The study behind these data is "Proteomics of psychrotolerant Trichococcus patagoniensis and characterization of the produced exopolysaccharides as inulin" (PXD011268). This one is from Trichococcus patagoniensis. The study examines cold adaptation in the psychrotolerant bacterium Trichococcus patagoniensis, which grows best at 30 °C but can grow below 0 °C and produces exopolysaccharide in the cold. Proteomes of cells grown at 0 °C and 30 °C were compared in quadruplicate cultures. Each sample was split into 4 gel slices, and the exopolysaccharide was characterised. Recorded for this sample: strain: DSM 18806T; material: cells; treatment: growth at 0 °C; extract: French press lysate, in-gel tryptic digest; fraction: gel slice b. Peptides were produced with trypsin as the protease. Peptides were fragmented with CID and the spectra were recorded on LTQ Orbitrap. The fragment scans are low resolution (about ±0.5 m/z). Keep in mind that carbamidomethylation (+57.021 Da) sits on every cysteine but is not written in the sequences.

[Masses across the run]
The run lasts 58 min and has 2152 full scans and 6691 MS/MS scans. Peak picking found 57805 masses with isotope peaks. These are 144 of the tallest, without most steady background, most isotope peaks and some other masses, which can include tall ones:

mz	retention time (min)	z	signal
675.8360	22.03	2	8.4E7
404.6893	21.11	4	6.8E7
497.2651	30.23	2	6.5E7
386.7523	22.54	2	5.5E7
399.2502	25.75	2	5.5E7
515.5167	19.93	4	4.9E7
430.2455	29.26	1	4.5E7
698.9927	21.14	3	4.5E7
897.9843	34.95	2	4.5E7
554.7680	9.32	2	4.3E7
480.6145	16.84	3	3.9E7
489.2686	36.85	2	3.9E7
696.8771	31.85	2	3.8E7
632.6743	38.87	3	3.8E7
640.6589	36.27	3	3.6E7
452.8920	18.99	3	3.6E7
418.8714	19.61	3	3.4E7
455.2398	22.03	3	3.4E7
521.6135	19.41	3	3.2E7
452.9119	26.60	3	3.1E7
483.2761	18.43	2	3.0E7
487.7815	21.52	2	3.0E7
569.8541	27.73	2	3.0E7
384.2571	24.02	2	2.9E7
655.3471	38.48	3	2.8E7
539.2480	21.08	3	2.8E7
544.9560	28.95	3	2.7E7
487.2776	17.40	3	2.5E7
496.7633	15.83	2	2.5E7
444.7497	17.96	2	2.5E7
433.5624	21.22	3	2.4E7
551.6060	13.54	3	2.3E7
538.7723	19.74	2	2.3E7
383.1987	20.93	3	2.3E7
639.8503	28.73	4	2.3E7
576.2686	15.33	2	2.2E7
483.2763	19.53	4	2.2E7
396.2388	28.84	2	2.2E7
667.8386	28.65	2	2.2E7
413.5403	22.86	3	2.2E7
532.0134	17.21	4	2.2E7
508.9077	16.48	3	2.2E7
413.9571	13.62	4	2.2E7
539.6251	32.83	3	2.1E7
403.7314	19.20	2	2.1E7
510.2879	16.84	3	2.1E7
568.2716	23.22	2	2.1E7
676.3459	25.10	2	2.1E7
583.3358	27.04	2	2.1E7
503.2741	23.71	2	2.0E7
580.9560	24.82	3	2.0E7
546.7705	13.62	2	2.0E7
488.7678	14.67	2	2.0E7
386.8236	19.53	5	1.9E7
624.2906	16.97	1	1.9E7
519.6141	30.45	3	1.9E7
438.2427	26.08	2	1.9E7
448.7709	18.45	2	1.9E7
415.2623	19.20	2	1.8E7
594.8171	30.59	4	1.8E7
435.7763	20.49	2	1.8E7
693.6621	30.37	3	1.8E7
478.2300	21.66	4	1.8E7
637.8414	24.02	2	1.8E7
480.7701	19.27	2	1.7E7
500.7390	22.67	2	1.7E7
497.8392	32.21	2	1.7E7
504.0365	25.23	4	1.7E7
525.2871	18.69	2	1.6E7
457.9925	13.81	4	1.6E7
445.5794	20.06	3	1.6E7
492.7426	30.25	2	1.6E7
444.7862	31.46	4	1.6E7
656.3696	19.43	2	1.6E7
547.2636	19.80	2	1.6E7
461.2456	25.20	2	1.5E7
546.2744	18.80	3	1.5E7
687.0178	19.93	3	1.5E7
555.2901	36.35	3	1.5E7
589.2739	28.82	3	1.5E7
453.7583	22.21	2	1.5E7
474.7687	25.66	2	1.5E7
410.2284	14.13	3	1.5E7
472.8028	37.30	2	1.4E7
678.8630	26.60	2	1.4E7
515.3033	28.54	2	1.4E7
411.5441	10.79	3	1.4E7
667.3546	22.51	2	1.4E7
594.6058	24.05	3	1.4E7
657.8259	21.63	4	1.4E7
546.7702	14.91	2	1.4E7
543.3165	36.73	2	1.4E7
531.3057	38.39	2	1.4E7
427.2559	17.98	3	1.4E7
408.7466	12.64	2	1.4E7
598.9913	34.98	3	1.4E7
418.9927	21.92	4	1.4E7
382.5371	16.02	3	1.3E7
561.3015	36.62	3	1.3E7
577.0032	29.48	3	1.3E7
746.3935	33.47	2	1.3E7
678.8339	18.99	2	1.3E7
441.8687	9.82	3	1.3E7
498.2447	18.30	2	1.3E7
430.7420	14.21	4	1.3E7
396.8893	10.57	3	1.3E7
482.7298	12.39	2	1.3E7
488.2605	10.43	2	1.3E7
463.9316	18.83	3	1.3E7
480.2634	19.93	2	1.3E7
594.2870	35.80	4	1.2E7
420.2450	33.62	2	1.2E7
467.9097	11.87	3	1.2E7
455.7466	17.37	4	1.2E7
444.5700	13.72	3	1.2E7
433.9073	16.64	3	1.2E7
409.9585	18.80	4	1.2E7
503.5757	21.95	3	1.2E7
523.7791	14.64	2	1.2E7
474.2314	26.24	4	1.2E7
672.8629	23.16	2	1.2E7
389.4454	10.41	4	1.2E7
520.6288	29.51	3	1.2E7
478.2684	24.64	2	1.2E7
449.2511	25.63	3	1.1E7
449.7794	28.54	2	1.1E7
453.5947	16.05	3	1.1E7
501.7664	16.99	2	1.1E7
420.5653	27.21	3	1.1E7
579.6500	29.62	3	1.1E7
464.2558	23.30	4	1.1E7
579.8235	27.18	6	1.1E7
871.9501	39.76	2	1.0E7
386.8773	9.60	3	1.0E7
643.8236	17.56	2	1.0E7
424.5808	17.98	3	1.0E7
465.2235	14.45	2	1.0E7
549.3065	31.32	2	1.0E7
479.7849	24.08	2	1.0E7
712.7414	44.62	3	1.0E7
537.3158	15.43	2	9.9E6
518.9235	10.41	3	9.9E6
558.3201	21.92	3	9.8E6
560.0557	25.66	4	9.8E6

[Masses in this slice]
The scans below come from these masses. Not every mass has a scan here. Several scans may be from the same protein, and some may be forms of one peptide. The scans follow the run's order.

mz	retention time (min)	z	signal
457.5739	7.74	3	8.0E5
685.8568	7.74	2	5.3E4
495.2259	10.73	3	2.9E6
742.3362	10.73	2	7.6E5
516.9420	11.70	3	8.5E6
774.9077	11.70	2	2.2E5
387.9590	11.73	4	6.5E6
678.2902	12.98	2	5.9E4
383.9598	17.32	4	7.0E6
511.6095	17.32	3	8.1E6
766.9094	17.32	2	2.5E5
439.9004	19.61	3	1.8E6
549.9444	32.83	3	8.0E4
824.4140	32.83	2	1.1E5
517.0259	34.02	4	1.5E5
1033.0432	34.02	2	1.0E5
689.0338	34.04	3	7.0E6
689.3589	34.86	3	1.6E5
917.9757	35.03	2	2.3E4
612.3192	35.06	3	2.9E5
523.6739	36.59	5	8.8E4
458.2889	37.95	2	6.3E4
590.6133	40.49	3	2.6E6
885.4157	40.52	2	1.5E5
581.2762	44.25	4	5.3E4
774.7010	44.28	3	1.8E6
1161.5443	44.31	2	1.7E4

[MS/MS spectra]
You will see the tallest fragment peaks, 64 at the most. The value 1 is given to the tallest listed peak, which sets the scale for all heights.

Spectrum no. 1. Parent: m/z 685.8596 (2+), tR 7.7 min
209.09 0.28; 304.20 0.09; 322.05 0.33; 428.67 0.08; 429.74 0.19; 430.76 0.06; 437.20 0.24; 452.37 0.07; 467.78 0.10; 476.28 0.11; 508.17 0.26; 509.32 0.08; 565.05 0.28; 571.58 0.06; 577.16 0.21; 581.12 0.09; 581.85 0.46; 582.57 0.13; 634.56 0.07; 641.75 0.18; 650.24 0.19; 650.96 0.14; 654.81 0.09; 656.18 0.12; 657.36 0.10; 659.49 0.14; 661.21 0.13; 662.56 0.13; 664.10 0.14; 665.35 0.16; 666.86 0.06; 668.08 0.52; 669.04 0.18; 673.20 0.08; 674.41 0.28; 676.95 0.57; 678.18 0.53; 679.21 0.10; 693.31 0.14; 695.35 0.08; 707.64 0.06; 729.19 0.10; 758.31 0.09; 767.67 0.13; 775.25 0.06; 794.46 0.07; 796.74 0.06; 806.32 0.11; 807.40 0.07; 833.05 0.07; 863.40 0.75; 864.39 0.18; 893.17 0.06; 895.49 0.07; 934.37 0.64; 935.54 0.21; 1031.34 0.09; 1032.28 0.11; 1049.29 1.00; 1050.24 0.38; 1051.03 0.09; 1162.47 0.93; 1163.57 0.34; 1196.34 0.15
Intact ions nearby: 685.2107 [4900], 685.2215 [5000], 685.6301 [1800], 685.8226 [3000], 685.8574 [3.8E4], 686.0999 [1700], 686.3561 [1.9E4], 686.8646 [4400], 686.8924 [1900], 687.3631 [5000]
Best candidate: AHIDAGKTTATER (firm, 99%)
Source protein: Elongation factor G (fusA, A0A2T5IP98)
Assignments:
m/z 209.09: b2
m/z 304.20: y2 or b3-18
m/z 322.05: b3
m/z 437.20: b4
m/z 467.78: y9(2+)
m/z 476.28: y4
m/z 508.17: b5
m/z 509.32: b5 M+1
m/z 565.05: b6
m/z 577.16: y5
m/z 581.85: y11(2+)
m/z 650.24: y12(2+)
m/z 661.21: y6-17
m/z 676.95: precursor-18(2+)
m/z 678.18: y6
m/z 679.21: y6 M+1
m/z 693.31: b7
m/z 794.46: b8
m/z 806.32: y7
m/z 807.40: y7 M+1
m/z 863.40: y8
m/z 864.39: y8 M+1
m/z 895.49: b9
m/z 934.37: y9
m/z 935.54: y9 M+1
m/z 1031.34: y10-18
m/z 1032.28: y10-17
m/z 1049.29: y10
m/z 1050.24: y10 M+1
m/z 1162.47: y11
m/z 1163.57: y11 M+1
m/z 1196.34: b12

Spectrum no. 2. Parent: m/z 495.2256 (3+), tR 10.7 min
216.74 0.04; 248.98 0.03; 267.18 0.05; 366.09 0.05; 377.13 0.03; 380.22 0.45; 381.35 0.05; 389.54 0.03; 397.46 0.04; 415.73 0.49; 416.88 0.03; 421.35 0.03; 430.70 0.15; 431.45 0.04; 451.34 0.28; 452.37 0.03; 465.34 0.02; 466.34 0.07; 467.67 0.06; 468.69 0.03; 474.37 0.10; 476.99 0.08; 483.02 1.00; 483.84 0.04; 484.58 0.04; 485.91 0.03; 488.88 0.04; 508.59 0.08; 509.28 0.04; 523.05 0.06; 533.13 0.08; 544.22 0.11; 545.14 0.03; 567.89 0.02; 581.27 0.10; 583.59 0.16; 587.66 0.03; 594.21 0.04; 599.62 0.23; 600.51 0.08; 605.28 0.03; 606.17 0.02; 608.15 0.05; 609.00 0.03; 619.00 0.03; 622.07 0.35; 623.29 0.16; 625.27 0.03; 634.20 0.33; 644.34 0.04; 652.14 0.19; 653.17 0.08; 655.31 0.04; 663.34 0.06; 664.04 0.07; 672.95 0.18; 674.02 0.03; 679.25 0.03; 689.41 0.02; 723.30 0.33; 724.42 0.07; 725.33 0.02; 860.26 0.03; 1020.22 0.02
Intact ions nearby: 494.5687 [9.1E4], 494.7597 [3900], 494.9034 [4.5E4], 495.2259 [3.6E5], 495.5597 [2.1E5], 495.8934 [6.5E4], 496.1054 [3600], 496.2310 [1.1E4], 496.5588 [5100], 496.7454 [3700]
Best candidate: DTTTGDTLCDEKK (good, 90%)
Source protein: Elongation factor G (fusA, A0A2T5IP98)
Assignments:
m/z 474.37: b9-18(2+)
m/z 483.02: b9(2+)
m/z 533.13: y9(2+)
m/z 583.59: y10(2+)
m/z 605.28: b11(2+)
m/z 634.20: y11(2+)
m/z 679.25: y5

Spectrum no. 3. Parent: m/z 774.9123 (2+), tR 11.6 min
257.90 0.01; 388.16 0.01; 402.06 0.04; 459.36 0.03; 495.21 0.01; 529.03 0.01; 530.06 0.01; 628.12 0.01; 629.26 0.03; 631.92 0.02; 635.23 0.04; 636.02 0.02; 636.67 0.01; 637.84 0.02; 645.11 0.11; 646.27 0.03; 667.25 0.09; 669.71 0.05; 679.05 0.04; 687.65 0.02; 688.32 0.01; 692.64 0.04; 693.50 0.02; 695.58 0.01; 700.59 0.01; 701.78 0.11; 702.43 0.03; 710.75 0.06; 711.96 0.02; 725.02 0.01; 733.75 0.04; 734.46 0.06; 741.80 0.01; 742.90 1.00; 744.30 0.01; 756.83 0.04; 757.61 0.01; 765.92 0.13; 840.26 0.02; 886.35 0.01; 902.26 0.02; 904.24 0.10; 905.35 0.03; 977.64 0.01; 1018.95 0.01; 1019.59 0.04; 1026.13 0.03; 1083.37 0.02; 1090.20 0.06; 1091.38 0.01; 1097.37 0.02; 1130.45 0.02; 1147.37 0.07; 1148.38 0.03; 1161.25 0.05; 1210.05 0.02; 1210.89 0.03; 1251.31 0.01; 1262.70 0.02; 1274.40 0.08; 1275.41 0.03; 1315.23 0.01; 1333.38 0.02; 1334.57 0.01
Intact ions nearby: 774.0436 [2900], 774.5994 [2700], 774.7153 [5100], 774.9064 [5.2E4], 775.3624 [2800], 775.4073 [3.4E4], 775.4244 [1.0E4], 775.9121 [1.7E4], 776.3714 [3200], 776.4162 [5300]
Best candidate: SKADQDKM(ox)GIALQK (firm, 99%)
Source protein: Elongation factor G (fusA, A0A2T5IP98)
Assignments:
m/z 402.06: b4
m/z 629.26: y6
m/z 645.11: b6
m/z 646.27: b6 M+1
m/z 667.25: y12(2+)
m/z 701.78: b13(2+)
m/z 765.92: precursor-18(2+)
m/z 904.24: y8
m/z 905.35: y8 M+1
m/z 1090.20: b10
m/z 1091.38: b10 M+1
m/z 1147.37: y10
m/z 1148.38: y10 M+1
m/z 1161.25: b11
m/z 1274.40: b12
m/z 1275.41: b12 M+1
m/z 1333.38: y12
m/z 1334.57: y12 M+1

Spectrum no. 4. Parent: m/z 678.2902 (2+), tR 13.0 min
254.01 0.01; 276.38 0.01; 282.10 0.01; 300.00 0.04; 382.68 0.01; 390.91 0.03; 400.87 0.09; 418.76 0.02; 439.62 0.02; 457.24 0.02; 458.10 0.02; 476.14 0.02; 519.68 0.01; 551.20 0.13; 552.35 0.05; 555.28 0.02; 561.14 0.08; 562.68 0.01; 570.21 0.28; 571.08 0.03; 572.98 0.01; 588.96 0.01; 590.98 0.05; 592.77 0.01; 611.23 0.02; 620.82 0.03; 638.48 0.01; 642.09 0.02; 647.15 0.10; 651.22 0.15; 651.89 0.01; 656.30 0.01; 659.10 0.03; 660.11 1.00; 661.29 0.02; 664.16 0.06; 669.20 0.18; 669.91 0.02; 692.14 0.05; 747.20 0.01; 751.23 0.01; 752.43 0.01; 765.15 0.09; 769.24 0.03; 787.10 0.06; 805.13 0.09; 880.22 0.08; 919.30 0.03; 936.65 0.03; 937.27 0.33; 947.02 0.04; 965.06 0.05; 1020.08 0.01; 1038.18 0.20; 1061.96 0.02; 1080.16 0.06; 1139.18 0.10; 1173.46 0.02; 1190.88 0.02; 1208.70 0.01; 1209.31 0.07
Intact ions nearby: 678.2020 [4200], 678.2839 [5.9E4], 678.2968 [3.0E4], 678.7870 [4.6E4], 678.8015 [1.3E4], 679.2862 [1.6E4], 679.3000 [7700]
Best candidate: DTTTGDTLCDEK (firm, 99%)
Source protein: Elongation factor G (fusA, A0A2T5IP98)
Assignments:
m/z 300.00: b3-18
m/z 400.87: b4-18
m/z 551.20: y4
m/z 552.35: y4 M+1
m/z 561.14: y10-18(2+)
m/z 570.21: y10(2+)
m/z 590.98: b6
m/z 620.82: y11(2+)
m/z 647.15: y5-17
m/z 664.16: y5
m/z 669.20: precursor-18(2+)
m/z 692.14: b7
m/z 765.15: y6
m/z 787.10: b8-18
m/z 805.13: b8
m/z 880.22: y7
m/z 919.30: y8-18
m/z 937.27: y8
m/z 947.02: b9-18
m/z 965.06: b9
m/z 1038.18: y9
m/z 1080.16: b10
m/z 1139.18: y10
m/z 1209.31: b11

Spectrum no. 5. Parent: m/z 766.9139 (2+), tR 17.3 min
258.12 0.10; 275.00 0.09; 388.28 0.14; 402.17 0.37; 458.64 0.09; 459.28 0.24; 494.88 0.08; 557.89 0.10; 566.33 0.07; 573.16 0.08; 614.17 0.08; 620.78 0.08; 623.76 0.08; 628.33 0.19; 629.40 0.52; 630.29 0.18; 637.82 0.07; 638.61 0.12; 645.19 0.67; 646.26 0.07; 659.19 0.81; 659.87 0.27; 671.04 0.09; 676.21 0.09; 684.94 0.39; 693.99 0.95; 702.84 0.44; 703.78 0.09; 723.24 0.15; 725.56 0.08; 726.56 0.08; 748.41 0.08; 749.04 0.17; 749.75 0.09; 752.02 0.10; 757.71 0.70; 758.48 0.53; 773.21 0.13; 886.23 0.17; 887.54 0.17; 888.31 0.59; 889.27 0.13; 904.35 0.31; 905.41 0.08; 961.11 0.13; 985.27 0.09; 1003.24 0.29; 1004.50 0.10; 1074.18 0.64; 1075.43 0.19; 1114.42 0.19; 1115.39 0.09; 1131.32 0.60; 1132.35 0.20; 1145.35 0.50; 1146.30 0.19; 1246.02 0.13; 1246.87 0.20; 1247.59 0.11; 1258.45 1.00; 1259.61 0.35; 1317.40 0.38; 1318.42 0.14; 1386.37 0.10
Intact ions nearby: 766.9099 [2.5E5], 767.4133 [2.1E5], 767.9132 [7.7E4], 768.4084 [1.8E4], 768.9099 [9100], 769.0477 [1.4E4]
Against scan 3, the neutral mass is about 16.00 Da lighter. The peaks in common include scan 3's b4, b6 and y6. Shifted by that mass, divided by the ion's charge: scan 3's b10 to 1074.18, b11 to 1145.35, b12 to 1258.45, b13(2+) to 693.99, y8 to 888.31.
Best candidate: SKADQDKMGIALQK (firm, 99%)
Source protein: Elongation factor G (fusA, A0A2T5IP98)
Assignments:
m/z 275.00: y2
m/z 388.28: y3
m/z 402.17: b4
m/z 459.28: y4
m/z 566.33: y10(2+)
m/z 573.16: b11(2+)
m/z 623.76: y11(2+)
m/z 629.40: y6
m/z 630.29: y6 M+1
m/z 645.19: b6
m/z 646.26: b6 M+1
m/z 659.19: y12(2+)
m/z 693.99: b13(2+)
m/z 723.24: y13(2+)
m/z 757.71: precursor-18(2+)
m/z 773.21: b7
m/z 886.23: b8-18
m/z 888.31: y8
m/z 889.27: y8 M+1
m/z 904.35: b8
m/z 905.41: b8 M+1
m/z 961.11: b9
m/z 1003.24: y9
m/z 1074.18: b10
m/z 1114.42: y10-17
m/z 1115.39: y10-17 M+1
m/z 1131.32: y10
m/z 1132.35: y10 M+1
m/z 1145.35: b11
m/z 1146.30: b11 M+1
m/z 1258.45: b12
m/z 1259.61: b12 M+1
m/z 1317.40: y12
m/z 1318.42: y12 M+1
m/z 1386.37: b13

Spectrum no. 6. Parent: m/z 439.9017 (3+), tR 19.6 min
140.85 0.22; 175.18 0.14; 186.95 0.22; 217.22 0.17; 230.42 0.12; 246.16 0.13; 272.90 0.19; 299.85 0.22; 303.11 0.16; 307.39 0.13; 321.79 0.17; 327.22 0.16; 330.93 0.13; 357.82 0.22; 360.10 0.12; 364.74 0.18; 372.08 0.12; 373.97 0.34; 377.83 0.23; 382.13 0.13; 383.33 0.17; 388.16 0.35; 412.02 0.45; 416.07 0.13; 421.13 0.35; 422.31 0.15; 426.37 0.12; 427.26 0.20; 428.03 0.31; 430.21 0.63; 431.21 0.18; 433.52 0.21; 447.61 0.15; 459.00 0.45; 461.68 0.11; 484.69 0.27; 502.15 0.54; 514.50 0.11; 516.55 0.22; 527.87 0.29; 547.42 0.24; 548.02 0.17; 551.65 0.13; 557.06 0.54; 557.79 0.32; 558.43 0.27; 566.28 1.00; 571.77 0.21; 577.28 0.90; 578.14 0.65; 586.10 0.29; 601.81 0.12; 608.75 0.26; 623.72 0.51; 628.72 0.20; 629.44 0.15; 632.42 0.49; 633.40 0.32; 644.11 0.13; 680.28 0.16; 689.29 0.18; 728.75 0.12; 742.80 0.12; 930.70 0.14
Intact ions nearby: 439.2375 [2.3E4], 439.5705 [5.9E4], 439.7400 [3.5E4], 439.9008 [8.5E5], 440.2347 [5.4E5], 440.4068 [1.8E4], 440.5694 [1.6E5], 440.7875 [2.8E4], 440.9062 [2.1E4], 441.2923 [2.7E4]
Relative to scan 5, the neutral mass is about 215.13 Da lighter. The peaks in common include scan 5's y3, y4, y6, y10(2+) and y11(2+). Shifted by that mass, divided by the ion's charge: that scan's b4 to 186.95 (b2 here), b8 to 689.29 (b6 here), b13(2+) to 586.10 (b11(2+) here).
Best candidate: ADQDKMGIALQK (firm, 99%)
Source protein: Elongation factor G (fusA, A0A2T5IP98)
Assignments:
m/z 186.95: b2
m/z 364.74: b7-18(2+)
m/z 373.97: b7(2+)
m/z 388.16: y3
m/z 412.02: b4-18
m/z 421.13: b8-18(2+)
m/z 430.21: b8(2+) or b4
m/z 459.00: y4
m/z 502.15: y9(2+)
m/z 566.28: y10(2+)
m/z 577.28: b11-18(2+)
m/z 586.10: b11(2+)
m/z 623.72: y11(2+)
m/z 629.44: y6
m/z 689.29: b6

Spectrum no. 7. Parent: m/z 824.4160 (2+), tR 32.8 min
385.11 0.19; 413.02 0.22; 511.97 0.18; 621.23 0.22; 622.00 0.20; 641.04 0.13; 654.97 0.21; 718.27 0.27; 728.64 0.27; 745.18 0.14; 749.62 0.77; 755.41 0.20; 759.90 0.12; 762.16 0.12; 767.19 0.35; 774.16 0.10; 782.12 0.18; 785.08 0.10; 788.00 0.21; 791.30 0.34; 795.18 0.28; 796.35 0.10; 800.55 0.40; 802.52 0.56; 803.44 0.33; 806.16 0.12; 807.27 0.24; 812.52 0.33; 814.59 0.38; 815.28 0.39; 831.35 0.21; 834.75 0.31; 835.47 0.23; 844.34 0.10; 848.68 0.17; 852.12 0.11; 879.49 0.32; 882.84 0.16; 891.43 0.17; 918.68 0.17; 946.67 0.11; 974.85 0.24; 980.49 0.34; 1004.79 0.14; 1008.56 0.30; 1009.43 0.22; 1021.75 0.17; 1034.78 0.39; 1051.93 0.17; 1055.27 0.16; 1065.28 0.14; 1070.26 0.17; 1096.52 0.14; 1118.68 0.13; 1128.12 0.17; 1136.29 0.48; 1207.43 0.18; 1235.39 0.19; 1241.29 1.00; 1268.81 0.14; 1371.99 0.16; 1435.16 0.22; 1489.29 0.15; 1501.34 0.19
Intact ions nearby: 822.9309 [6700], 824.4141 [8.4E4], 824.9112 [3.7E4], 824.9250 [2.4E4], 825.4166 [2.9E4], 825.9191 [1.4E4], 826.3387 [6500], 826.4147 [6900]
Best candidate: LVEAVAETDEALMEK (firm, 99%)
Source protein: Elongation factor G (fusA, A0A2T5IP98)
Assignments:
m/z 385.11: a4
m/z 413.02: b4
m/z 511.97: b5
m/z 718.27: y13(2+)
m/z 795.18: b8-18
m/z 796.35: b8-18 M+1
m/z 815.28: precursor-18(2+)
m/z 1065.28: y9
m/z 1136.29: y10
m/z 1235.39: y11
m/z 1241.29: b12
m/z 1501.34: b14

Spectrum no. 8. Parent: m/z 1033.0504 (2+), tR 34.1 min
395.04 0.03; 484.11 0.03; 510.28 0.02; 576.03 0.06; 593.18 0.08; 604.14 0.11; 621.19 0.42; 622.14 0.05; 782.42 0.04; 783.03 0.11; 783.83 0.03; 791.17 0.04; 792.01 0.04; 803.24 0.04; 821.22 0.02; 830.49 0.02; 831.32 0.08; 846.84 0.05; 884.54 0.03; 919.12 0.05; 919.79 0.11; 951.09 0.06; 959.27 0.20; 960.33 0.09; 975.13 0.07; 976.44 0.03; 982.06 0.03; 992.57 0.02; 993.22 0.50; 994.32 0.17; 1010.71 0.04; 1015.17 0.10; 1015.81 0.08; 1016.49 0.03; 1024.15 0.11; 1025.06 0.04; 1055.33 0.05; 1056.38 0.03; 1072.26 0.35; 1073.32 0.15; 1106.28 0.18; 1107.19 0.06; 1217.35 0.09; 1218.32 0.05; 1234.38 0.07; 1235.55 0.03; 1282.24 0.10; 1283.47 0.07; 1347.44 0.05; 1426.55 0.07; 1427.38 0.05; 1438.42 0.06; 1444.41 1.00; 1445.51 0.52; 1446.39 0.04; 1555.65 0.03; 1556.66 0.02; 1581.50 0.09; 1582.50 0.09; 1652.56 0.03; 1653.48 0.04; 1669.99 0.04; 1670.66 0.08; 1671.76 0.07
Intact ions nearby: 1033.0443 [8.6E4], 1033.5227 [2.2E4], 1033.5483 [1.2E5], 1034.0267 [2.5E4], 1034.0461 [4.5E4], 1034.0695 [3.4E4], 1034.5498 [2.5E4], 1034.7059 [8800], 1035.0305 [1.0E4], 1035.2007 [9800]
Best candidate: LNANAHPIQLPIGSEDTFK (firm, 99%)
Source protein: Elongation factor G (fusA, A0A2T5IP98)
Assignments:
m/z 484.11: b5
m/z 593.18: a6
m/z 604.14: b6-17
m/z 621.19: b6
m/z 783.03: y7
m/z 783.83: y7 M+1
m/z 791.17: y14(2+)
m/z 803.24: a8
m/z 831.32: b8
m/z 919.79: y17(2+)
m/z 959.27: b9
m/z 960.33: b9 M+1
m/z 975.13: y9-18
m/z 993.22: y9
m/z 994.32: y9 M+1
m/z 1055.33: b10-17
m/z 1056.38: b10-17 M+1
m/z 1072.26: b10
m/z 1073.32: b10 M+1
m/z 1106.28: y10
m/z 1107.19: y10 M+1
m/z 1217.35: y11-17
m/z 1218.32: y11-17 M+1
m/z 1234.38: y11
m/z 1235.55: y11 M+1
m/z 1282.24: b12
m/z 1347.44: y12
m/z 1444.41: y13
m/z 1445.51: y13 M+1
m/z 1555.65: b15
m/z 1556.66: b15 M+1
m/z 1581.50: y14
m/z 1582.50: y14 M+1
m/z 1653.48: b16-17
m/z 1670.66: b16
m/z 1671.76: b16 M+1

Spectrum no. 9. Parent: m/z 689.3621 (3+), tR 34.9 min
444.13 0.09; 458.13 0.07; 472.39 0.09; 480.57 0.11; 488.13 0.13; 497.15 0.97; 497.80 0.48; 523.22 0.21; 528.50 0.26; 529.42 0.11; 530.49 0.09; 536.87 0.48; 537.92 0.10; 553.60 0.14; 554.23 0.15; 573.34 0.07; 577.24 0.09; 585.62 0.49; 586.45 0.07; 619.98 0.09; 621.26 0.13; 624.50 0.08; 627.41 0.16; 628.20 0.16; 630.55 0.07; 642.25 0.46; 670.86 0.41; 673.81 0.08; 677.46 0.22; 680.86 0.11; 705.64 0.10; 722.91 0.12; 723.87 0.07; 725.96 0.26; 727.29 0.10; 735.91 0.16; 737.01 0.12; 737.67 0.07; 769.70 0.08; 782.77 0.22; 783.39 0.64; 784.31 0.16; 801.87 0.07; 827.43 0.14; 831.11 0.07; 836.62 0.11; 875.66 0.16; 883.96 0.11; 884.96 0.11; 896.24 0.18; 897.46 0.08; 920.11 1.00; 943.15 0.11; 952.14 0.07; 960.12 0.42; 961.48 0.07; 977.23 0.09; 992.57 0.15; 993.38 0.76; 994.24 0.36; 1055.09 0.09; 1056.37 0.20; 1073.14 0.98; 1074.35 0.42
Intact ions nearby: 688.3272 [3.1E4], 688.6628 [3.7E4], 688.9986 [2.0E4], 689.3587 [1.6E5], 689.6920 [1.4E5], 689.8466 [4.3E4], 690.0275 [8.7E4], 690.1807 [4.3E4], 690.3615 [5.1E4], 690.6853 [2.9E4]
Against scan 8, the neutral mass is about 0.98 Da heavier. Recurring here: scan 8's b8, y9 and y17(2+).
Best candidate: LNANAHPIQ(deam)LPIGSEDTFK (fair, 75%) or LNAN(deam)AHPIQLPIGSEDTFK (speculative, 15%) or LN(deam)ANAHPIQLPIGSEDTFK (speculative, 5%)
Source protein: Elongation factor G (fusA, A0A2T5IP98)
Assignments for the first candidate:
m/z 480.57: b9(2+)
m/z 497.15: y9(2+)
m/z 536.87: b10(2+)
m/z 553.60: y10(2+)
m/z 585.62: b11(2+)
m/z 642.25: b12(2+)
m/z 670.86: b13(2+)
m/z 725.96: y6
m/z 827.43: y15(2+) or b16-18(2+)
m/z 831.11: b8
m/z 896.24: y8
m/z 920.11: y17(2+)
m/z 960.12: b9 or b18(2+)
m/z 977.23: y18(2+)
m/z 993.38: y9
m/z 994.24: y9 M+1
m/z 1073.14: b10

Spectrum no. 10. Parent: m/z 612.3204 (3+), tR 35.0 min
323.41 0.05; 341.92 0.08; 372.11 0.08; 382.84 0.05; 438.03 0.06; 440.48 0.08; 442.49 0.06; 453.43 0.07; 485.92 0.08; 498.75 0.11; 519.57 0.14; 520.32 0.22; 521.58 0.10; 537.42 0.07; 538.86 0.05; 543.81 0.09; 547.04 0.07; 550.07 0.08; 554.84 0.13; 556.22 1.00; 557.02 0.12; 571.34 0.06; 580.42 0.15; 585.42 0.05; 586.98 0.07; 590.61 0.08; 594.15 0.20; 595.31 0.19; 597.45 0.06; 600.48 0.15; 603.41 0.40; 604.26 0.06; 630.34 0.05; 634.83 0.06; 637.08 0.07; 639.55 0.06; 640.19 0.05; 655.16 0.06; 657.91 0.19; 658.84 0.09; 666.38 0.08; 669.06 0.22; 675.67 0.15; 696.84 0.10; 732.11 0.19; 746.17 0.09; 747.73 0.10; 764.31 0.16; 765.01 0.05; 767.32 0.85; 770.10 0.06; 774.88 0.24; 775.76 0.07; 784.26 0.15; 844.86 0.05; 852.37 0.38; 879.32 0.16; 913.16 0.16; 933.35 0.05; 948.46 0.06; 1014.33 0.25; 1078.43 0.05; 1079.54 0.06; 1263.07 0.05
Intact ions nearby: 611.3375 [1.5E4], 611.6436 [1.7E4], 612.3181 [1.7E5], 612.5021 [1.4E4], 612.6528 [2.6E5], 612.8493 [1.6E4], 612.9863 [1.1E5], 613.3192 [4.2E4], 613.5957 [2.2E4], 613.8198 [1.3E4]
Best candidate: MGIALQKLSEEDPTFR (firm, 99%)
Source protein: Elongation factor G (fusA, A0A2T5IP98)
Assignments:
m/z 382.84: y6(2+)
m/z 520.32: y4
m/z 666.38: y11-18(2+)
m/z 675.67: y11(2+)
m/z 732.11: y12(2+)
m/z 764.31: y6
m/z 767.32: y13(2+)
m/z 852.37: y15(2+)

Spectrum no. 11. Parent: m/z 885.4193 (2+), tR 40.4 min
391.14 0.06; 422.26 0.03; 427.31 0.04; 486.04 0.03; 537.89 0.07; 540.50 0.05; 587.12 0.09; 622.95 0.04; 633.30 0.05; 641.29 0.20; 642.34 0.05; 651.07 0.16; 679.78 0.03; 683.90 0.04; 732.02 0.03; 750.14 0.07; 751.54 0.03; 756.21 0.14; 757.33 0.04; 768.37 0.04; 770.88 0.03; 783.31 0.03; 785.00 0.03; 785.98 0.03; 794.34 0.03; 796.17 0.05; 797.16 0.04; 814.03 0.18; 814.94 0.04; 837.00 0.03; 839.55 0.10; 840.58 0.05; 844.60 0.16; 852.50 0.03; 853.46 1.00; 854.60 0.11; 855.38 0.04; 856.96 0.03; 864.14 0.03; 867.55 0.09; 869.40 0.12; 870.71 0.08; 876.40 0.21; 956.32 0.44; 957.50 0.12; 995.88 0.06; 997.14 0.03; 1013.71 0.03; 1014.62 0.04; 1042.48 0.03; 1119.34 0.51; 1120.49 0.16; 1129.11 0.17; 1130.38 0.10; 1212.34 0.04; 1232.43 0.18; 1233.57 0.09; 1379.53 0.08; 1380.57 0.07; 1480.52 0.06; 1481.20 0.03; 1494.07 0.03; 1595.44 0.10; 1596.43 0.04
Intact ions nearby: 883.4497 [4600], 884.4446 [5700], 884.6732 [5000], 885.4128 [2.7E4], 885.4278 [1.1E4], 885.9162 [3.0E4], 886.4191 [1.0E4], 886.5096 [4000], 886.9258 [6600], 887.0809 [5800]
Best candidate: M(ox)GADFLYSLDTLHDR (firm, 99%)
Source protein: Elongation factor G (fusA, A0A2T5IP98)
Assignments:
m/z 537.89: b5
m/z 641.29: y5
m/z 642.34: y5 M+1
m/z 651.07: b6
m/z 756.21: y6
m/z 757.33: y6 M+1
m/z 783.31: y13(2+)
m/z 796.17: b7-18
m/z 814.03: b7
m/z 814.94: b7 M+1
m/z 869.40: y7
m/z 876.40: precursor-18(2+)
m/z 956.32: y8
m/z 957.50: y8 M+1
m/z 1119.34: y9
m/z 1120.49: y9 M+1
m/z 1212.34: b11-18
m/z 1232.43: y10
m/z 1233.57: y10 M+1
m/z 1379.53: y11
m/z 1380.57: y11 M+1
m/z 1480.52: b13
m/z 1595.44: b14
m/z 1596.43: b14 M+1

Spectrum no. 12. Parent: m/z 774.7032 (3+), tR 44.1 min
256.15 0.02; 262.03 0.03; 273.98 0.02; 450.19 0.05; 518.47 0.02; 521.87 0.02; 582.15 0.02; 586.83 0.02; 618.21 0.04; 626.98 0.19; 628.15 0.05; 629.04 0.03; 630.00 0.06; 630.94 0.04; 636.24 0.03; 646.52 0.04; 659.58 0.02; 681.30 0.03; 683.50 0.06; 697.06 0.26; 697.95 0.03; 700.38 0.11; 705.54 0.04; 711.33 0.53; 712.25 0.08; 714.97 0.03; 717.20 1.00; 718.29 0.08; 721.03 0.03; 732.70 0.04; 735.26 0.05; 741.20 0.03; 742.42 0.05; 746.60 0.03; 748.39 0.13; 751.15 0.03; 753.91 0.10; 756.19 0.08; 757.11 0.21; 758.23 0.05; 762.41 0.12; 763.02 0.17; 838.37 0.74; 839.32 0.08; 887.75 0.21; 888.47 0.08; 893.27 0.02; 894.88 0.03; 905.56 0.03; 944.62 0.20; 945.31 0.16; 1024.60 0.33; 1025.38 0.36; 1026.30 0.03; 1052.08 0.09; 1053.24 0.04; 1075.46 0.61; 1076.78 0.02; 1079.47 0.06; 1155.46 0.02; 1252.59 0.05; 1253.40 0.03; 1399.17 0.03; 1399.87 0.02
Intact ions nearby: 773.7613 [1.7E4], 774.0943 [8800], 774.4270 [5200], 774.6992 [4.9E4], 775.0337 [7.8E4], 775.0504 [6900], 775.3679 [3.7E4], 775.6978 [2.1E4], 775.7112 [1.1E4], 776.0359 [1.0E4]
Best candidate: TATCNVEFFPMLCGSAFKNK (firm, 99%)
Source protein: Elongation factor G (fusA, A0A2T5IP98)
Assignments:
m/z 256.15: b3-18
m/z 626.98: y11(2+)
m/z 700.38: y12(2+)
m/z 717.20: y18(3+)
m/z 748.39: a7
m/z 838.37: y14(2+)
m/z 887.75: y15(2+)
m/z 945.31: y16(2+)
m/z 1024.60: y9
m/z 1025.38: y17(2+)
m/z 1075.46: y18(2+)
m/z 1155.46: y10
m/z 1252.59: y11
m/z 1253.40: y11 M+1
m/z 1399.87: y12

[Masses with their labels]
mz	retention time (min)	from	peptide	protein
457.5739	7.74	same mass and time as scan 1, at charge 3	AHIDAGKTTATER	fusA
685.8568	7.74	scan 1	AHIDAGKTTATER	fusA
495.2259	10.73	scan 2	DTTTGDTLCDEKK	fusA
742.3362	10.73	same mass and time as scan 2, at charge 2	DTTTGDTLCDEKK	fusA
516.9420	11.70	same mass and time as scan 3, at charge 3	SKADQDKM(ox)GIALQK	fusA
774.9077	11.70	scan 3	SKADQDKM(ox)GIALQK	fusA
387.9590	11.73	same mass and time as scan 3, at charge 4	SKADQDKM(ox)GIALQK	fusA
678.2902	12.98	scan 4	DTTTGDTLCDEK	fusA
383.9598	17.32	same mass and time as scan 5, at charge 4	SKADQDKMGIALQK	fusA
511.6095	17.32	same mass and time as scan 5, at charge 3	SKADQDKMGIALQK	fusA
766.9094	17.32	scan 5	SKADQDKMGIALQK	fusA
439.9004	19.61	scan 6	ADQDKMGIALQK	fusA
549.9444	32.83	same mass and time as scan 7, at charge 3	LVEAVAETDEALMEK	fusA
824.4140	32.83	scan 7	LVEAVAETDEALMEK	fusA
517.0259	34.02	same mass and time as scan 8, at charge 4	LNANAHPIQLPIGSEDTFK	fusA
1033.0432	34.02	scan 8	LNANAHPIQLPIGSEDTFK	fusA
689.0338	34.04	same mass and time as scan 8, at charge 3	LNANAHPIQLPIGSEDTFK	fusA
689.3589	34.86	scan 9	LNANAHPIQ(deam)LPIGSEDTFK (site uncertain)	fusA
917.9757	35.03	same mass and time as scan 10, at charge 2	MGIALQKLSEEDPTFR	fusA
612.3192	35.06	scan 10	MGIALQKLSEEDPTFR	fusA
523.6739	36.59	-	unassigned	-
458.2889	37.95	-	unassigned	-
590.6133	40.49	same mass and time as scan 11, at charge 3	M(ox)GADFLYSLDTLHDR	fusA
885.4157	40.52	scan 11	M(ox)GADFLYSLDTLHDR	fusA
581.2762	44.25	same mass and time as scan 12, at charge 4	TATCNVEFFPMLCGSAFKNK	fusA
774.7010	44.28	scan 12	TATCNVEFFPMLCGSAFKNK	fusA
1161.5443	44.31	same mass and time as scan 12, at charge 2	TATCNVEFFPMLCGSAFKNK	fusA

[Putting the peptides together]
- Scans 1, 2, 3, 4, 5, 6, 7, 8, 9, 10, 11 and 12: 10 peptides of Elongation factor G (fusA, A0A2T5IP98). These scans cover residues 18-30, 141-174, 215-229, 247-266, 382-394 and 416-438 of its 696 residues.